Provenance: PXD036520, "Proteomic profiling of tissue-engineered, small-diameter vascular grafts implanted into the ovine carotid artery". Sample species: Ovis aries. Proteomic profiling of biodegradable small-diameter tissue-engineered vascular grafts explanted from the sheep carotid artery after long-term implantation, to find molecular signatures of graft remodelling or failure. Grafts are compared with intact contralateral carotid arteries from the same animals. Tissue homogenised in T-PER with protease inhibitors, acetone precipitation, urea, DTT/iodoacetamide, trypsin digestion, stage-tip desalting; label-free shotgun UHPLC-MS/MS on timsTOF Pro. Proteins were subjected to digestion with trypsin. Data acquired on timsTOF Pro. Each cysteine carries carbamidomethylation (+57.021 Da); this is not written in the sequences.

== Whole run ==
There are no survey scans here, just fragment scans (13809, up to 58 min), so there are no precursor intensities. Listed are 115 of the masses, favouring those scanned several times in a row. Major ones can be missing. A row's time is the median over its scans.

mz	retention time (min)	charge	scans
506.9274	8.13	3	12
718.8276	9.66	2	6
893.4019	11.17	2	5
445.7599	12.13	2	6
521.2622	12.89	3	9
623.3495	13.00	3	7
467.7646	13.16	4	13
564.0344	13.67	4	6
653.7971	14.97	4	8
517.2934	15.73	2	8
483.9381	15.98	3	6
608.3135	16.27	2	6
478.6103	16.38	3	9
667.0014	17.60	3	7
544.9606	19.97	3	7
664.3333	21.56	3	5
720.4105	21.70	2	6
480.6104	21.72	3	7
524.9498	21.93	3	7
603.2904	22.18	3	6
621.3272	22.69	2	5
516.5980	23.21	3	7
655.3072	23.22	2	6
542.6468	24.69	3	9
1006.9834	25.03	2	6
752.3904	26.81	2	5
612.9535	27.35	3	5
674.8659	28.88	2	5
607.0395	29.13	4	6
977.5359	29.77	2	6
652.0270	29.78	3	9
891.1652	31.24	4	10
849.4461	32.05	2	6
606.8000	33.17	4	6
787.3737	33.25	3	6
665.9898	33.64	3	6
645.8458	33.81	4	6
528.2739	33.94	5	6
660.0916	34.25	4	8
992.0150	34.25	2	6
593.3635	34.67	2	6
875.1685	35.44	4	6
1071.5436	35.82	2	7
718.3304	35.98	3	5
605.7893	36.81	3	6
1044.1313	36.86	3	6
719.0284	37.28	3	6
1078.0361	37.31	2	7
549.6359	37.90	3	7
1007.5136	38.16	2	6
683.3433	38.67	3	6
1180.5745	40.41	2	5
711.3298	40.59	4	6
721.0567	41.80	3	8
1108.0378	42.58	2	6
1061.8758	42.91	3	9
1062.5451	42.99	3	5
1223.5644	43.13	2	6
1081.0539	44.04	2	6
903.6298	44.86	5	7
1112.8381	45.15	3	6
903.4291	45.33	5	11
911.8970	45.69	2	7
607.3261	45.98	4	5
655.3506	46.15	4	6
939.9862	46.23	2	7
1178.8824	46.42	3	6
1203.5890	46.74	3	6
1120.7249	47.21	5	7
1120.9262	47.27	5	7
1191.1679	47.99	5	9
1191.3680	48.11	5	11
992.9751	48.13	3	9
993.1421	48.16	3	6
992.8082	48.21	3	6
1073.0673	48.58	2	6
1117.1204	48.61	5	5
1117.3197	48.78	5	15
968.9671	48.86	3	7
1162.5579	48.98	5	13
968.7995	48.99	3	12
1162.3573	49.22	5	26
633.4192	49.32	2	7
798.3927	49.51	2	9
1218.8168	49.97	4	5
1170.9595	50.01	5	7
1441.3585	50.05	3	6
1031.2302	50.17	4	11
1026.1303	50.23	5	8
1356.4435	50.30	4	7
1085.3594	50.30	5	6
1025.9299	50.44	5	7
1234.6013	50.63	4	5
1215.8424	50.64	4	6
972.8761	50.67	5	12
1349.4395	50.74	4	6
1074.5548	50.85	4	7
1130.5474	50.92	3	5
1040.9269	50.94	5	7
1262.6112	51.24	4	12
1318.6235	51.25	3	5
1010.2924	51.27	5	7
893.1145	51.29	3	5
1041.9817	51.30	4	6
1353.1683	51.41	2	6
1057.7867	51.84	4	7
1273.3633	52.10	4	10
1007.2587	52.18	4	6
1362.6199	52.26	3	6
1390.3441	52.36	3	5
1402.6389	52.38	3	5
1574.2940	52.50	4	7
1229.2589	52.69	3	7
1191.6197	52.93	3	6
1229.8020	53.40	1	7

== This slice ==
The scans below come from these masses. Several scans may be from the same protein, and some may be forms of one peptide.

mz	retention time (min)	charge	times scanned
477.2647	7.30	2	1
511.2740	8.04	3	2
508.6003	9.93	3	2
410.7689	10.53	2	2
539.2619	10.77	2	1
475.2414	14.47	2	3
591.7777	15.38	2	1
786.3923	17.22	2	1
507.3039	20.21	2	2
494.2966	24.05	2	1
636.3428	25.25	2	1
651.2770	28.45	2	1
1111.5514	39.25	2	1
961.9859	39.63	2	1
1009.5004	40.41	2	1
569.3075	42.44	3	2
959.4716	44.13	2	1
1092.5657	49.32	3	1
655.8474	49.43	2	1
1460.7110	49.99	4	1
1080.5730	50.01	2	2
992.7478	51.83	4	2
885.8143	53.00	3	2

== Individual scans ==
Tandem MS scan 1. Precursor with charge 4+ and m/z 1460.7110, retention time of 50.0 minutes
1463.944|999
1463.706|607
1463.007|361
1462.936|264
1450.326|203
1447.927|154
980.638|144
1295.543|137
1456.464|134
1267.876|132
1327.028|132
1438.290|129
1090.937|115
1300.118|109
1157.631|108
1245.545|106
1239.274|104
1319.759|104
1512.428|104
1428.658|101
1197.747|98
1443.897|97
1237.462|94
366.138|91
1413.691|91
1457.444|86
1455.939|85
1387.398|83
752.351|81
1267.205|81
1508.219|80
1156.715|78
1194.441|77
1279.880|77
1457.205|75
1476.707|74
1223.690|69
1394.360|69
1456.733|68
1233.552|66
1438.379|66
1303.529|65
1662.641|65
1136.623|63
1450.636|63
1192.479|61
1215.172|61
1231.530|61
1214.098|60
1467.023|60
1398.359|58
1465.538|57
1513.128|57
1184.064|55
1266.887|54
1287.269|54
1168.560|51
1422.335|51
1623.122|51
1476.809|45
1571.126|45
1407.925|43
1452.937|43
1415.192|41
Annotated peaks: no ion series assigned
Match: none found

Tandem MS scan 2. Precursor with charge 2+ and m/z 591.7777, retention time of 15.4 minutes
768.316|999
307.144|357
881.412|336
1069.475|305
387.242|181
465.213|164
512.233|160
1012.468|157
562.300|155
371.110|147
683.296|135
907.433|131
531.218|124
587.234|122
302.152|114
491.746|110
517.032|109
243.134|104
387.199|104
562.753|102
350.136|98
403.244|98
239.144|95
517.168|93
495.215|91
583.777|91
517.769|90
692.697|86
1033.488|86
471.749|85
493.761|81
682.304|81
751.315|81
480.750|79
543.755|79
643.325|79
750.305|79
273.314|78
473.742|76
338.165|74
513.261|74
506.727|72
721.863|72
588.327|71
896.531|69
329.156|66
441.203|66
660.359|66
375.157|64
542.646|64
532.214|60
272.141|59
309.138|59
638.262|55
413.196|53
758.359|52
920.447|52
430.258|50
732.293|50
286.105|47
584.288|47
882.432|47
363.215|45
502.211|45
Annotated peaks:
  302.152 b3
  307.144 y2
  441.203 y8++
  465.213 y4
  506.727 y9++
  750.305 y7-H2O
  768.316 y7
  881.412 y8
  1069.475 y10
Match: LGMLSSEGTCK, firm, 99%

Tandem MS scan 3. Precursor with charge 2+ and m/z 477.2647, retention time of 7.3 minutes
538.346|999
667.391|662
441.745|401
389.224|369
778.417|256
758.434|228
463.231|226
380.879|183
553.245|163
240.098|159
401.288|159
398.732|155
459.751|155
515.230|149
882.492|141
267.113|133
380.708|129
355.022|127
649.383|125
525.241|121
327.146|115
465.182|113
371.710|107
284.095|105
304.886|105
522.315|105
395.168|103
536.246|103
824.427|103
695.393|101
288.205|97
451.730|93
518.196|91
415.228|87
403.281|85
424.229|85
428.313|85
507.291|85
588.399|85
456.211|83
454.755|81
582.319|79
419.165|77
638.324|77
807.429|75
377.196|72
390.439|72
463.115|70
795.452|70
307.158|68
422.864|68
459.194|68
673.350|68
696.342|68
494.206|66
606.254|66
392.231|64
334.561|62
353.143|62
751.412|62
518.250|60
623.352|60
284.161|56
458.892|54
Annotated peaks:
  288.205 y2
  389.224 y6-H2O++
  395.168 QEH internal
  401.288 y3
  441.745 y7++
  525.241 a5
  538.346 y4
  553.245 b5
  649.383 y5-H2O
  667.391 y5
  778.417 y6-NH3
  795.452 y6
  882.492 y7
Match: ASQEHLLR, firm, 99%

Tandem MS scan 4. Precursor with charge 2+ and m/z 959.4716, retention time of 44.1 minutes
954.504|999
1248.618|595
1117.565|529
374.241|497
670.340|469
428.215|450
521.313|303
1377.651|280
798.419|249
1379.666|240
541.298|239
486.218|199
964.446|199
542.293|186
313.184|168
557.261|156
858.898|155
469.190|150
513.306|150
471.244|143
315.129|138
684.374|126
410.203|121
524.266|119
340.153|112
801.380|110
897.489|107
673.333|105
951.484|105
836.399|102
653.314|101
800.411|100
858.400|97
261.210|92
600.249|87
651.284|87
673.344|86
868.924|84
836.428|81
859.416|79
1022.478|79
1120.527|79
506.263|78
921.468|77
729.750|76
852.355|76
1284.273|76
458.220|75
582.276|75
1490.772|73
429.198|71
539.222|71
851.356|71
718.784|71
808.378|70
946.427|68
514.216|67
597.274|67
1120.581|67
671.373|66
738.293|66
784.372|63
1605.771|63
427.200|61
Annotated peaks:
  313.184 b3
  315.129 AQD internal
  374.241 y3
  410.203 b4-H2O
  428.215 b4
  486.218 QDLE internal
  513.306 a5
  521.313 y4
  524.266 b5-NH3
  539.222 NYFN internal
  541.298 b5
  653.314 b6-NH3
  670.340 b6
  684.374 y5
  798.419 y6
  801.380 b7
  858.400 y14-H2O++
  858.898 y14-NH3++
  897.489 y7
  946.427 b8-H2O
  954.504 y8
  964.446 b8
  1117.565 y9
  1120.527 b10
  1248.618 y10
  1377.651 y11
  1605.771 y13
Match: IAQDLEMYGVNYFNIK, firm, 99%

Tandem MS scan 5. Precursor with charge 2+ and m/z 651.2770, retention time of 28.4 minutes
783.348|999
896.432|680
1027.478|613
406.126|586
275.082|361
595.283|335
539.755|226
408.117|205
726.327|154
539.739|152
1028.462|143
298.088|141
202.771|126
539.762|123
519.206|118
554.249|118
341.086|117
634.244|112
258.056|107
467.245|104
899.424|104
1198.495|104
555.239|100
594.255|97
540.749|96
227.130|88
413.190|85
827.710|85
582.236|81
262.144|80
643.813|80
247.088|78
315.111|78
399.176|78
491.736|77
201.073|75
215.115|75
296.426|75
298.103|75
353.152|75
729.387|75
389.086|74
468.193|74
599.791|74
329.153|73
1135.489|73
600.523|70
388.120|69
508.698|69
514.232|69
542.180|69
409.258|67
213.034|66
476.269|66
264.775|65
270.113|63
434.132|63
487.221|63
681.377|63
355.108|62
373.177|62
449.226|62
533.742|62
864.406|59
Annotated peaks:
  215.115 y2-NH3
  247.088 a2
  258.056 b2-NH3
  275.082 b2
  406.126 b3
  519.206 b4
  594.255 y10++
  595.283 y5
  726.327 y6
  783.348 y7
  896.432 y8
  1027.478 y9
Match: NCMLGMEFSGR, firm, 99%

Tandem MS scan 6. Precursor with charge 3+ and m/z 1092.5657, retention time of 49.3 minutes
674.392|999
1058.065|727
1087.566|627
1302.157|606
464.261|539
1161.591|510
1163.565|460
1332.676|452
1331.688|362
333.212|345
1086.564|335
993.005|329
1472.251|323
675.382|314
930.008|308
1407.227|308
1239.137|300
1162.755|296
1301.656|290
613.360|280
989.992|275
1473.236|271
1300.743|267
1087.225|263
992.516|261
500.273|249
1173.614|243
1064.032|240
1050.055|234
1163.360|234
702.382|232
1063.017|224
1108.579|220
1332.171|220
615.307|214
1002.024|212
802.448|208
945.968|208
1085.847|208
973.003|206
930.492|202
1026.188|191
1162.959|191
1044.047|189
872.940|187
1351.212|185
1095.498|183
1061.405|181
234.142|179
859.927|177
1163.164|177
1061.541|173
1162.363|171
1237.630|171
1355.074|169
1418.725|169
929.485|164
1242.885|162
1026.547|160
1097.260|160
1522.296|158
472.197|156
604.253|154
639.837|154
Annotated peaks:
  234.142 y2
  333.212 y3
  464.261 y4
  500.273 b5
  613.360 b6
  674.392 y6
  802.448 y7
  872.940 b17++
  929.485 b18++
  973.003 b19++
  992.516 b20-H2O++
  993.005 b20-NH3++
  1058.065 b21++
  1086.564 precursor-H2O+++
  1108.579 b22++
  1161.591 y10
  1237.630 b24++
  1301.656 b25++
  1302.157 b25++ M+1
  1331.688 y12
  1332.171 y25++
  1332.676 y25++ M+1
  1418.725 y13
  1472.251 b28++
  1473.236 y28-NH3++
Match: TVLGELGINRVFSN(deam)GADLSGITEEQPLMVSK, tentative, 50%; TVLGELGIN(deam)RVFSNGADLSGITEEQPLMVSK, speculative, 35%
The doubt is over which residue is modified.

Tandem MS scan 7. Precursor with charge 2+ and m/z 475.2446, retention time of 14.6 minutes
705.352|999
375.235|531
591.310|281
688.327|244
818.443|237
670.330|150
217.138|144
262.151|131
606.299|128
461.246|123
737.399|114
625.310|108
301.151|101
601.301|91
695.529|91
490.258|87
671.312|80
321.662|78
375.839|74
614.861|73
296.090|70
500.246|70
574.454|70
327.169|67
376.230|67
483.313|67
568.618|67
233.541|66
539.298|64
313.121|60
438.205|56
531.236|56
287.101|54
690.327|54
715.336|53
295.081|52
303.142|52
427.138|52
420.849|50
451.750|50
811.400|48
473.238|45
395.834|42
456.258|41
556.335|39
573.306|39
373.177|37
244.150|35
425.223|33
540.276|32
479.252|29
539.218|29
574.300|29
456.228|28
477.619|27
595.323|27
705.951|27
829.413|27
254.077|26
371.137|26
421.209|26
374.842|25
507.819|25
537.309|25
Annotated peaks:
  217.138 a2
  262.151 y2
  375.235 y3
  473.238 y4-NH3
  490.258 y4
  591.310 y5
  670.330 b6-H2O
  671.312 b6-NH3
  688.327 b6
  705.352 y6
  818.443 y7
Match: MLNTDLSR, firm, 99%

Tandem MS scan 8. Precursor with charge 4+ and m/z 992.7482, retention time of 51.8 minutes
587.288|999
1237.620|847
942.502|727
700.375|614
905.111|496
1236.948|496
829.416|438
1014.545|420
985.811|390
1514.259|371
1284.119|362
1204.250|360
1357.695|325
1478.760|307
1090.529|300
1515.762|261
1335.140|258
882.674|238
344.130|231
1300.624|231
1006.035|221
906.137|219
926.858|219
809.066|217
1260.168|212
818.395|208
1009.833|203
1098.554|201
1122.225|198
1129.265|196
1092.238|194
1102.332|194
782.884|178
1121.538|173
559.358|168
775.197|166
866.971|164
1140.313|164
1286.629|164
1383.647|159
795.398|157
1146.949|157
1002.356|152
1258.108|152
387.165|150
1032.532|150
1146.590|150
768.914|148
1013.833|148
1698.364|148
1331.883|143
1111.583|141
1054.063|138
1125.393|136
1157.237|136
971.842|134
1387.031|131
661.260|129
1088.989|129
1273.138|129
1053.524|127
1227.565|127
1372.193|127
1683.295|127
Annotated peaks:
  344.130 PMD internal
  587.288 y5
  700.375 y6
  829.416 y7
  905.111 b24+++
  942.502 y8
  985.811 b26+++
  1284.119 b23-NH3++
Match: IFVGGLNPEATEEKIREYFGEFGEIEAIELPMDPK, tentative, 60%

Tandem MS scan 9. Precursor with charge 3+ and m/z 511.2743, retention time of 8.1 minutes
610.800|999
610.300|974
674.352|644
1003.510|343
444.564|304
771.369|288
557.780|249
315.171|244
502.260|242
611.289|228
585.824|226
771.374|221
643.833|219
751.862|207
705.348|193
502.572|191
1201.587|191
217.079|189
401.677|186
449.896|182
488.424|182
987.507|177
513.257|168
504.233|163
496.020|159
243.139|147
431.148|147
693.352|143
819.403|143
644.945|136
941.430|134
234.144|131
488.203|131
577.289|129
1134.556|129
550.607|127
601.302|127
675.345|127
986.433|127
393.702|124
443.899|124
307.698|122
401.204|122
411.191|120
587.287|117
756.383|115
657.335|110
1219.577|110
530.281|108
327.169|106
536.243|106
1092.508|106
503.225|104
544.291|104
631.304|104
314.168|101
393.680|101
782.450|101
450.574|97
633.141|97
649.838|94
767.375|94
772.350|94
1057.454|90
Annotated peaks:
  234.144 y2
  314.168 ELA internal
  401.204 y7-H2O++
  449.896 y12+++
  502.260 y9++
  557.780 y10-H2O++
  601.302 y11-H2O++
  610.300 y11++
  610.800 y11++ M+1
  649.838 b12++
  674.352 y12++
  693.352 b13++
  705.348 y6
  819.403 y7
  1003.510 y9
  1201.587 y11-H2O
  1219.577 y11
Match: ALKSELANARDESK, firm, 99%

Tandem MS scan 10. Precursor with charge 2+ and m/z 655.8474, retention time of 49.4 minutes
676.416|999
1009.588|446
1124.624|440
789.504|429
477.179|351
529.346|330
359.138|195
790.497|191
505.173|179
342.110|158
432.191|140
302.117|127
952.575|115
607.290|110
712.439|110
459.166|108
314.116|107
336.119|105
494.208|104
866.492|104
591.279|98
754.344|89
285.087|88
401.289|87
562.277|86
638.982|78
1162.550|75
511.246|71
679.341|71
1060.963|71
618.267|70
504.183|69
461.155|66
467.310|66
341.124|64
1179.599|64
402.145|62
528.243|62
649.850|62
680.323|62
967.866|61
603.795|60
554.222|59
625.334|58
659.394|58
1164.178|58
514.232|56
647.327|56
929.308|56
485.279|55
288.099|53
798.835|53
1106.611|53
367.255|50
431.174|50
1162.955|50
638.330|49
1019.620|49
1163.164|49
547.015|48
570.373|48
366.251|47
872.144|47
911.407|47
Annotated peaks:
  302.117 b2
  336.119 DGY internal
  341.124 b3-H2O
  359.138 b3
  401.289 y3
  504.183 b4-H2O
  529.346 y4
  647.327 precursor-NH3++
  659.394 y5-NH3
  676.416 y5
  789.504 y6
  952.575 y7
  1009.588 y8
  1106.611 y9-H2O
  1124.624 y9
Match: WDGYLFQLLR, firm, 99%

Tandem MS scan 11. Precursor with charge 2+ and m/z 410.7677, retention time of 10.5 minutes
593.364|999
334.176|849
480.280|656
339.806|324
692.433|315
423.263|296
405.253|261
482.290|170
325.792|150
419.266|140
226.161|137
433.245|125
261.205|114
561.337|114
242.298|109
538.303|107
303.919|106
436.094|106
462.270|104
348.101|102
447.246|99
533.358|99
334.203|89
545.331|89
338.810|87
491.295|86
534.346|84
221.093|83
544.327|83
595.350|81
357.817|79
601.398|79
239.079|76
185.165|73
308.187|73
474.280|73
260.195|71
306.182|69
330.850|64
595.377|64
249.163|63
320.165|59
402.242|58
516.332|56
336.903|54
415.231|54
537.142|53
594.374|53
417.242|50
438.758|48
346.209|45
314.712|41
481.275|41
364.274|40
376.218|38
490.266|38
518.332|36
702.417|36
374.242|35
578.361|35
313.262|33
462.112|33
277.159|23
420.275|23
Annotated peaks:
  260.195 y2
  313.262 a3
  334.176 LGY internal
  423.263 y3
  433.245 VLGY internal
  462.270 y4-H2O
  480.280 y4
  561.337 b5
  593.364 y5
  692.433 y6
Match: KVLGYIK, firm, 98%

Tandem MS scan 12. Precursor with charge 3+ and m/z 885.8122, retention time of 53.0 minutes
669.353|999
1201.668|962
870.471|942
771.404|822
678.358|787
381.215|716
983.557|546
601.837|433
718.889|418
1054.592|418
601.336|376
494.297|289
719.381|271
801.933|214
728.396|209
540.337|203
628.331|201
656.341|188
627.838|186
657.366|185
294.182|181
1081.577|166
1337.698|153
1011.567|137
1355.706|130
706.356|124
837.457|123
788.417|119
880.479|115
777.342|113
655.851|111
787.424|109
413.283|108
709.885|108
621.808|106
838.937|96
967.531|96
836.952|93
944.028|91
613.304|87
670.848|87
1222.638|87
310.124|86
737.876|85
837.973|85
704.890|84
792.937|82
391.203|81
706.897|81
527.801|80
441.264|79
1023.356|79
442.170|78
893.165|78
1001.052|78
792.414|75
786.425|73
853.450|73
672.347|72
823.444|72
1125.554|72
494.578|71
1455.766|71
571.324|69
Annotated peaks:
  294.182 y2
  381.215 y3
  441.264 b4
  494.297 y4
  527.801 y9++
  540.337 b5
  601.336 y10++
  601.837 y10++ M+1
  627.838 b11++
  657.366 y5
  669.353 b12-H2O++
  678.358 b12++
  718.889 b13-H2O++
  719.381 b13-NH3++
  771.404 y6
  792.414 b14-H2O++
  836.952 b15++
  837.457 b15++ M+1
  853.450 y7-NH3
  870.471 y7
  983.557 y8
  1011.567 b9
  1054.592 y9
  1081.577 b19++
  1201.668 y10
  1337.698 b12-H2O
  1355.706 b12
Match: IVDLVKDLDQDTVFALVNYISFK, firm, 99%

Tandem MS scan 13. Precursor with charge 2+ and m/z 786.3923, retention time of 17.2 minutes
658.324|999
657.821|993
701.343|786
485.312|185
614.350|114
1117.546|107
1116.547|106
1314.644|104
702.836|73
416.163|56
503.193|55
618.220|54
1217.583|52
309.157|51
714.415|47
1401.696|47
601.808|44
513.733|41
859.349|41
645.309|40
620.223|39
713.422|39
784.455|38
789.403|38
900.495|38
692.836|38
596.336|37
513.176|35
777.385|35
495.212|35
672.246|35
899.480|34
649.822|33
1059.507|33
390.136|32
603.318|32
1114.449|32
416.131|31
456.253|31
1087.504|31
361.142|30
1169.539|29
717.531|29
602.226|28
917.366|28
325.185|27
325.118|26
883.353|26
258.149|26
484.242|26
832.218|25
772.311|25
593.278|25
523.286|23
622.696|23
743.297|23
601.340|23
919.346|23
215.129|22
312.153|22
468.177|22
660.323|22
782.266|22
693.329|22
Annotated peaks:
  258.149 b3
  416.163 PTGC internal
  456.253 b5
  485.312 y5
  596.336 y6-H2O
  602.226 PTGCDA internal
  614.350 y6
  657.821 y13++
  658.324 y13++ M+1
  692.836 y14-NH3++
  701.343 y14++
  713.422 y7
  777.385 precursor-H2O++
  784.455 y8
  859.349 b9
  899.480 y9
  1059.507 y10
  1116.547 y11
  1117.546 y11 M+1
  1217.583 y12
  1314.644 y13
Match: AVSPTGCDAVEPVAAK, firm, 99%

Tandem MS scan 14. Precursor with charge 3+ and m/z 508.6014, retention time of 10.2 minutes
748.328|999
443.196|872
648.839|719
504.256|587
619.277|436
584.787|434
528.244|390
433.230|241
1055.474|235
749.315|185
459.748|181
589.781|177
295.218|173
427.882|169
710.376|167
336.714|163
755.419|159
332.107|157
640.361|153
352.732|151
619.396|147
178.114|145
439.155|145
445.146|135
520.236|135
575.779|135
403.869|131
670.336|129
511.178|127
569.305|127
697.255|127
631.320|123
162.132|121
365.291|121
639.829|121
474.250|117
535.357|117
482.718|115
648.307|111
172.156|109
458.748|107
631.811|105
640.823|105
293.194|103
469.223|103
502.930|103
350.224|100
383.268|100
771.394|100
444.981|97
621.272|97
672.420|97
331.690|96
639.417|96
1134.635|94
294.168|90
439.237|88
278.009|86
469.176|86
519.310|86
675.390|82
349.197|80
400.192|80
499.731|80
Annotated peaks:
  332.107 EDS internal
  400.192 y3-NH3
  443.196 y7++
  499.731 y8++
  502.930 precursor-NH3+++
  504.256 y4
  528.244 y9++
  575.779 y10-H2O++
  584.787 y10++
  619.277 y5
  639.417 b6
  639.829 y11-H2O++
  648.839 y11++
  748.328 y6
  1055.474 y9
Match: NIKLGIHEDSQNR, firm, 99%

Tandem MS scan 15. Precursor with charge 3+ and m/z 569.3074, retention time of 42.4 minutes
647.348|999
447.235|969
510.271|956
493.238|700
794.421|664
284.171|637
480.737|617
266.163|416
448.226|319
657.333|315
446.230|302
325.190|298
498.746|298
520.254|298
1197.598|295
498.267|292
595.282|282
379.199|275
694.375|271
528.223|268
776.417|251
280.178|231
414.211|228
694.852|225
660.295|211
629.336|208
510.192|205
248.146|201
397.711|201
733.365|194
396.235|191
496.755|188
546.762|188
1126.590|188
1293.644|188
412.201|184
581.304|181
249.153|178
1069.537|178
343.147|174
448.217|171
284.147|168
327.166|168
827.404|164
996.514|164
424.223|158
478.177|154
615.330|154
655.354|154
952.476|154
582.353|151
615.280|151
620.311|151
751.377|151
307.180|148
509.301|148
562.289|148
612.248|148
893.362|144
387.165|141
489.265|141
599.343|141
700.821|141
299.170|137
Annotated peaks:
  284.171 y2
  299.170 NLA internal
  379.199 b4-NH3
  397.711 y6++
  414.211 IYH internal
  424.223 y7-H2O++
  447.235 y3
  509.301 b5
  629.336 y5-H2O
  647.348 y5
  657.333 PNLANF internal
  694.375 b7
  776.417 y6-H2O
  794.421 y6
  1126.590 y9
  1197.598 y10
  1293.644 y11-NH3
Match: IAPNLANFAFSIYHK, firm, 99%

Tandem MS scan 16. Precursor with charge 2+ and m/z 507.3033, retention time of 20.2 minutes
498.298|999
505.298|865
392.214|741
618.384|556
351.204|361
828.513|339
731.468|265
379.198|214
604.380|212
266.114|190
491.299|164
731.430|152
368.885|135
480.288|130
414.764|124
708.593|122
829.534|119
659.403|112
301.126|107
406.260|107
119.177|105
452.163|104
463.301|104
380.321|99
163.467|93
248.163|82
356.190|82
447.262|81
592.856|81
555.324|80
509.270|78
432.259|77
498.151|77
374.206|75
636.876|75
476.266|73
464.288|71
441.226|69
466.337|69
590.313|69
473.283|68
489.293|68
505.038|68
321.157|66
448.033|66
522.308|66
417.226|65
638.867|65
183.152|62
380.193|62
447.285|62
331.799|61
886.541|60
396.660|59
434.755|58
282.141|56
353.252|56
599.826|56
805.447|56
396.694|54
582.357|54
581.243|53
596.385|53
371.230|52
Annotated peaks:
  248.163 y2
  266.114 b3-NH3
  371.230 LIGS internal
  374.206 y4-H2O
  379.198 b4-NH3
  392.214 y4
  414.764 y8++
  434.755 y9-NH3++
  491.299 b5-H2O
  498.298 precursor-H2O++
  505.298 y5
  604.380 b6-H2O
  618.384 y6
  731.468 y7
  828.513 y8
Match: QGPLLIGSTK, firm, 99%

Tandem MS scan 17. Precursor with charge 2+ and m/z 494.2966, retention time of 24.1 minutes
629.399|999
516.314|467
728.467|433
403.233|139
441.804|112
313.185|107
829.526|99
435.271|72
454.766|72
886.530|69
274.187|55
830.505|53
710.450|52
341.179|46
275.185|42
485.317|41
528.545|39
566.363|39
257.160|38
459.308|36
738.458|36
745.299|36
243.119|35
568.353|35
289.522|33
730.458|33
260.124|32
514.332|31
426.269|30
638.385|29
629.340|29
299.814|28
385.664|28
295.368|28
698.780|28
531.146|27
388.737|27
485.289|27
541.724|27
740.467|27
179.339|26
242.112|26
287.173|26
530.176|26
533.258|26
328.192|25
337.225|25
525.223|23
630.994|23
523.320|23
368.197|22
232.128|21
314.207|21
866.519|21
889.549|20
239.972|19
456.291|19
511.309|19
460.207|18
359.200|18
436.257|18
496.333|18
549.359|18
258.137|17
Annotated peaks:
  232.128 a3
  242.112 b3-H2O
  257.160 y2-NH3
  260.124 b3
  274.187 y2
  314.207 TVL internal
  341.179 b4-H2O
  403.233 y3
  485.289 precursor-H2O++
  516.314 y4
  629.399 y5
  710.450 y6-H2O
  728.467 y6
  829.526 y7
  886.530 y8
Match: TGTVLLEVR, firm, 99%

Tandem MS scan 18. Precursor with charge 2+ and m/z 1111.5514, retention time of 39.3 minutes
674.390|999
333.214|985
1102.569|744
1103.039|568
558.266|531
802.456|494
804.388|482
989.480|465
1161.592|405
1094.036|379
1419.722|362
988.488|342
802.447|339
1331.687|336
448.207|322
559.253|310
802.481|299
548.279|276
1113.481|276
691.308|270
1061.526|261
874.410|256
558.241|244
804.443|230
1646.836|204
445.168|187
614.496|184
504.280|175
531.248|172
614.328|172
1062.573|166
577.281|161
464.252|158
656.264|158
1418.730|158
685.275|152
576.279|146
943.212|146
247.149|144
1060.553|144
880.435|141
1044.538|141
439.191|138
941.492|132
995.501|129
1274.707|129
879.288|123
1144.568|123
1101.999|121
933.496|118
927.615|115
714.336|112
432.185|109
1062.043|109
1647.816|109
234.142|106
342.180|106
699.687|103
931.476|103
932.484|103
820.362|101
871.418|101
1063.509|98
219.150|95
Annotated peaks:
  219.150 a2
  234.142 y2
  247.149 b2
  333.214 y3
  464.252 y4
  548.279 a6
  558.266 b6-H2O
  559.253 b6-NH3
  576.279 b6
  674.390 y6
  691.308 b7
  802.447 y7
  804.388 b8
  874.410 b9-NH3
  931.476 y8
  932.484 y8 M+1
  988.488 y19++
  1060.553 y9
  1061.526 b11
  1102.569 precursor-H2O++
  1103.039 precursor-NH3++
  1144.568 b12-H2O
  1161.592 y10
  1331.687 y12
  1418.730 y13
  1646.836 y15
Match: VFSNGADLSGITEEQPLMVSK, firm, 99%

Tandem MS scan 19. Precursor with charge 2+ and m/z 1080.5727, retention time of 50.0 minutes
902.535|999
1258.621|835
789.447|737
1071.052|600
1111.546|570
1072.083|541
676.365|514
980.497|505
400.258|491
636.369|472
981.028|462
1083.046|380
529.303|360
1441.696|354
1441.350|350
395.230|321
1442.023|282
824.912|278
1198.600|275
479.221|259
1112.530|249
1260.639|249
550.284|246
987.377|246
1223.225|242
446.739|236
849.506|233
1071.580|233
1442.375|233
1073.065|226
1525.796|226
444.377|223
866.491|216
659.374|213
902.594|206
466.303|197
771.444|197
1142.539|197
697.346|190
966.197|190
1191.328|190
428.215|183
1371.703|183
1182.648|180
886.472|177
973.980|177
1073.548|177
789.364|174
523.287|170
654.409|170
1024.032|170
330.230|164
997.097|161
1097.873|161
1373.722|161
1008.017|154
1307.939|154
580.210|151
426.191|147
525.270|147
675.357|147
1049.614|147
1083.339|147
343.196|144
Annotated peaks:
  395.230 y3
  400.258 b4
  523.287 y5
  529.303 b5
  636.369 y6
  676.365 b6
  771.444 b7-H2O
  789.447 b7
  902.535 b8
  980.497 y9
  1024.032 y18++
  1049.614 b9
  1071.580 precursor-H2O++
  1072.083 precursor-H2O++ M+1
  1111.546 y10
  1258.621 y11
  1371.703 y12
Match: LSKAEFLIFMNTELGAFTK, firm, 99%

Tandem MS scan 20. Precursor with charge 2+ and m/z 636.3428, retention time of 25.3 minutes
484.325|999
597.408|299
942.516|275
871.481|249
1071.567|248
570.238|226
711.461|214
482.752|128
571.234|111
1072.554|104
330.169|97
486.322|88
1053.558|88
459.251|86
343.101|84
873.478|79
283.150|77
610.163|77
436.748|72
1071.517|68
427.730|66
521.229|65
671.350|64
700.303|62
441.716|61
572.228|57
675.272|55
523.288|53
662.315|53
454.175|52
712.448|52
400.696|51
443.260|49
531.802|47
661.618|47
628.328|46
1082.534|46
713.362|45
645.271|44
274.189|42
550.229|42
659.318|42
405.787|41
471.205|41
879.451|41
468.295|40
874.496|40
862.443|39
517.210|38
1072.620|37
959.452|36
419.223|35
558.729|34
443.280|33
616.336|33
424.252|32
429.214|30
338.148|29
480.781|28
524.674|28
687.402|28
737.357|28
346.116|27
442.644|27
Annotated peaks:
  274.189 y2
  330.169 b3
  427.730 y7-NH3++
  484.325 y4
  597.408 y5
  675.272 b6
  711.461 y6
  871.481 y7
  942.516 y8
  1053.558 y9-H2O
  1071.567 y9
Match: TVEACNLPIVR, firm, 99%

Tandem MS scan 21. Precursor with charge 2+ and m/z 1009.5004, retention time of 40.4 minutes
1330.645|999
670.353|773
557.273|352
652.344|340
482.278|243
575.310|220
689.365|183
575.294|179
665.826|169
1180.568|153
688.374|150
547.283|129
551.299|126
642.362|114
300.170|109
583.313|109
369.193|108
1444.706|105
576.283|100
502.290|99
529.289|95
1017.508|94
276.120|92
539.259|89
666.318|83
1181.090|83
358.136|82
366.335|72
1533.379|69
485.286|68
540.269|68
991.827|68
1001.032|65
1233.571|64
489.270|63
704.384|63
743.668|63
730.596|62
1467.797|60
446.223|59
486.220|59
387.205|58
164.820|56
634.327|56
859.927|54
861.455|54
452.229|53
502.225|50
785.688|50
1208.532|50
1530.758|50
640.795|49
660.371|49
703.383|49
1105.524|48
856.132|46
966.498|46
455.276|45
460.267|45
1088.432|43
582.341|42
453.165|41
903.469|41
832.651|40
Annotated peaks:
  276.120 STS internal
  300.170 b2
  369.193 b3-H2O
  387.205 b3
  557.273 b5-H2O
  575.294 b5
  575.310 y5
  660.371 a6
  665.826 y11++
  670.353 b6-H2O
  688.374 b6
  703.383 y6
  859.927 y15++
  1017.508 y8
  1233.571 y10
  1330.645 y11
  1530.758 y13
Match: WLSTSIPESQWQESLAR, firm, 99%

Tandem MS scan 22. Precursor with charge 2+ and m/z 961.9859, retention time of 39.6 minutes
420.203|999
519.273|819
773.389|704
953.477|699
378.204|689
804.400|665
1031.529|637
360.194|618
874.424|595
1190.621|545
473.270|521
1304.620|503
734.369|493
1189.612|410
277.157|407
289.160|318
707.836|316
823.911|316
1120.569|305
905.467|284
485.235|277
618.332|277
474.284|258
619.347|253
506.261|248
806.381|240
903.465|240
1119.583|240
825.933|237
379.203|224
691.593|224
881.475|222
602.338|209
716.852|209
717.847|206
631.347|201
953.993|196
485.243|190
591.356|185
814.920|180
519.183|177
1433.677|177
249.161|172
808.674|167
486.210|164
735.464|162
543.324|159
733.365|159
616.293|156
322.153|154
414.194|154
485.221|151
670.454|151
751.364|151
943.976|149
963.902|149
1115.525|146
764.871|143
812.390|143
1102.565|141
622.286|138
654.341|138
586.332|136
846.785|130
Annotated peaks:
  249.161 a2
  277.157 b2
  289.160 y2
  360.194 b3-H2O
  378.204 b3
  420.203 y3
  473.270 b4-H2O
  506.261 YTLQ internal
  519.273 y4
  618.332 y5
  619.347 b5
  707.836 y13-H2O++
  716.852 y13++
  733.365 y6
  734.369 b6
  764.871 y14-NH3++
  773.389 y14++
  804.400 y7
  814.920 y15-H2O++
  823.911 y15++
  874.424 b8-H2O
  903.465 y8
  953.477 precursor-NH3++
  1031.529 y9
  1119.583 b10
  1189.612 y11
  1190.621 b11
  1304.620 y12
Match: LYTLQDGTQVADVVMNR, firm, 99%

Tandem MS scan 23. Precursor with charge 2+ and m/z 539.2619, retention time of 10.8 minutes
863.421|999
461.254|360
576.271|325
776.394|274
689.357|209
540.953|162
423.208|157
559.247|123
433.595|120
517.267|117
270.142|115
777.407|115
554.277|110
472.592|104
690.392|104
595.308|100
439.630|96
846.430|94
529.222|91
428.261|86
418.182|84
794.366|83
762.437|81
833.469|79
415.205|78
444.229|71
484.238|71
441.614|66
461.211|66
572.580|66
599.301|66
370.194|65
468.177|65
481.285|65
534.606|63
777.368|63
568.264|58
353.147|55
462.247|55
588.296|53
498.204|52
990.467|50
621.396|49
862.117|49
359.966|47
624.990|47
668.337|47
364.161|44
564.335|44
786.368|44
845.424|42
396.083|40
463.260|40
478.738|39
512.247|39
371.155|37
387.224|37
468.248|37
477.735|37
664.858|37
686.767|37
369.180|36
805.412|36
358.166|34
Annotated peaks:
  371.155 b4-H2O
  387.224 VSSL internal
  423.208 y8-H2O++
  444.229 y4-NH3
  461.254 y4
  484.238 b5-H2O
  559.247 y5-NH3
  576.271 y5
  689.357 y6
  776.394 y7
  845.424 y8-H2O
  863.421 y8
Match: DVSSLDGTQR, firm, 99%

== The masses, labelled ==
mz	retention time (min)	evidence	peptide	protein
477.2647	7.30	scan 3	ASQEHLLR	UAP1L1
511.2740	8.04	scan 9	ALKSELANARDESK	FERM domain-containing protein (A0A836CQ71)
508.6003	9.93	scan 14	NIKLGIHEDSQNR	HSP90AA1
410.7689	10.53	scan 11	KVLGYIK	ALDH2
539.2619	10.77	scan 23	DVSSLDGTQR	FASN
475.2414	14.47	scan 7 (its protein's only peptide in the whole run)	MLNTDLSR	Large ribosomal subunit protein uL4 (A0A836AHP9) (rests on one peptide)
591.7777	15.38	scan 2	LGMLSSEGTCK	FASN
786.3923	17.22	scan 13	AVSPTGCDAVEPVAAK	Histidine-rich glycoprotein (A0A836AHB6)
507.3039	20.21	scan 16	QGPLLIGSTK	FASN
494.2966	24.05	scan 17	TGTVLLEVR	FASN
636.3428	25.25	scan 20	TVEACNLPIVR	Kinesin-like protein (A0A836A9J8)
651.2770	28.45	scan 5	NCMLGMEFSGR	FASN
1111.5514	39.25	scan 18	VFSNGADLSGITEEQPLMVSK	Alpha-1-antiproteinase (P12725)
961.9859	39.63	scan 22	LYTLQDGTQVADVVMNR	FASN
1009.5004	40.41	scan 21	WLSTSIPESQWQESLAR	FASN
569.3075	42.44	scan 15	IAPNLANFAFSIYHK	Alpha-1-antiproteinase (P12725)
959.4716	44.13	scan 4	IAQDLEMYGVNYFNIK	FERM domain-containing protein (A0A836CQ71)
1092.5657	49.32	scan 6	TVLGELGINRVFSN(deam)GADLSGITEEQPLMVSK (site uncertain)	Alpha-1-antiproteinase (P12725)
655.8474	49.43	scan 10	WDGYLFQLLR	Histidine-rich glycoprotein (A0A836AHB6)
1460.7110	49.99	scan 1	unassigned	-
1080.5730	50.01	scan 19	LSKAEFLIFMNTELGAFTK	Protein S100-A11 (A0A836AE43)
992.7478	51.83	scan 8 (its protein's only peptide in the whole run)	IFVGGLNPEATEEKIREYFGEFGEIEAIELPMDPK (uncertain)	HNRNPAB, if the peptide is right (rests on one peptide)
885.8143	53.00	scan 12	IVDLVKDLDQDTVFALVNYISFK	Alpha-1-antiproteinase (P12725)

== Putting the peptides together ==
- Scans 2, 5, 16, 17, 21, 22 and 23: 7 peptides of Fatty acid synthase (FASN, A0AC11CTH7). These scans cover residues 213-223, 327-336, 721-737, 937-945, 1079-1095, 1609-1619 and 1958-1967 of its 2524 residues.
- Scans 4 and 9: 2 peptides of FERM domain-containing protein (JEQ12_019915, A0A836CQ71). These scans cover residues 277-292 and 607-620 of its 660 residues.
- Scans 6, 12, 15 and 18: 4 peptides of Alpha-1-antiproteinase (P12725). These scans cover residues 48-62, 191-213 and 323-353 of its 416 residues.
- Scans 10 and 13: 2 peptides of Histidine-rich glycoprotein (JEQ12_001511, A0A836AHB6). These scans cover residues 42-57 and 67-76 of its 547 residues.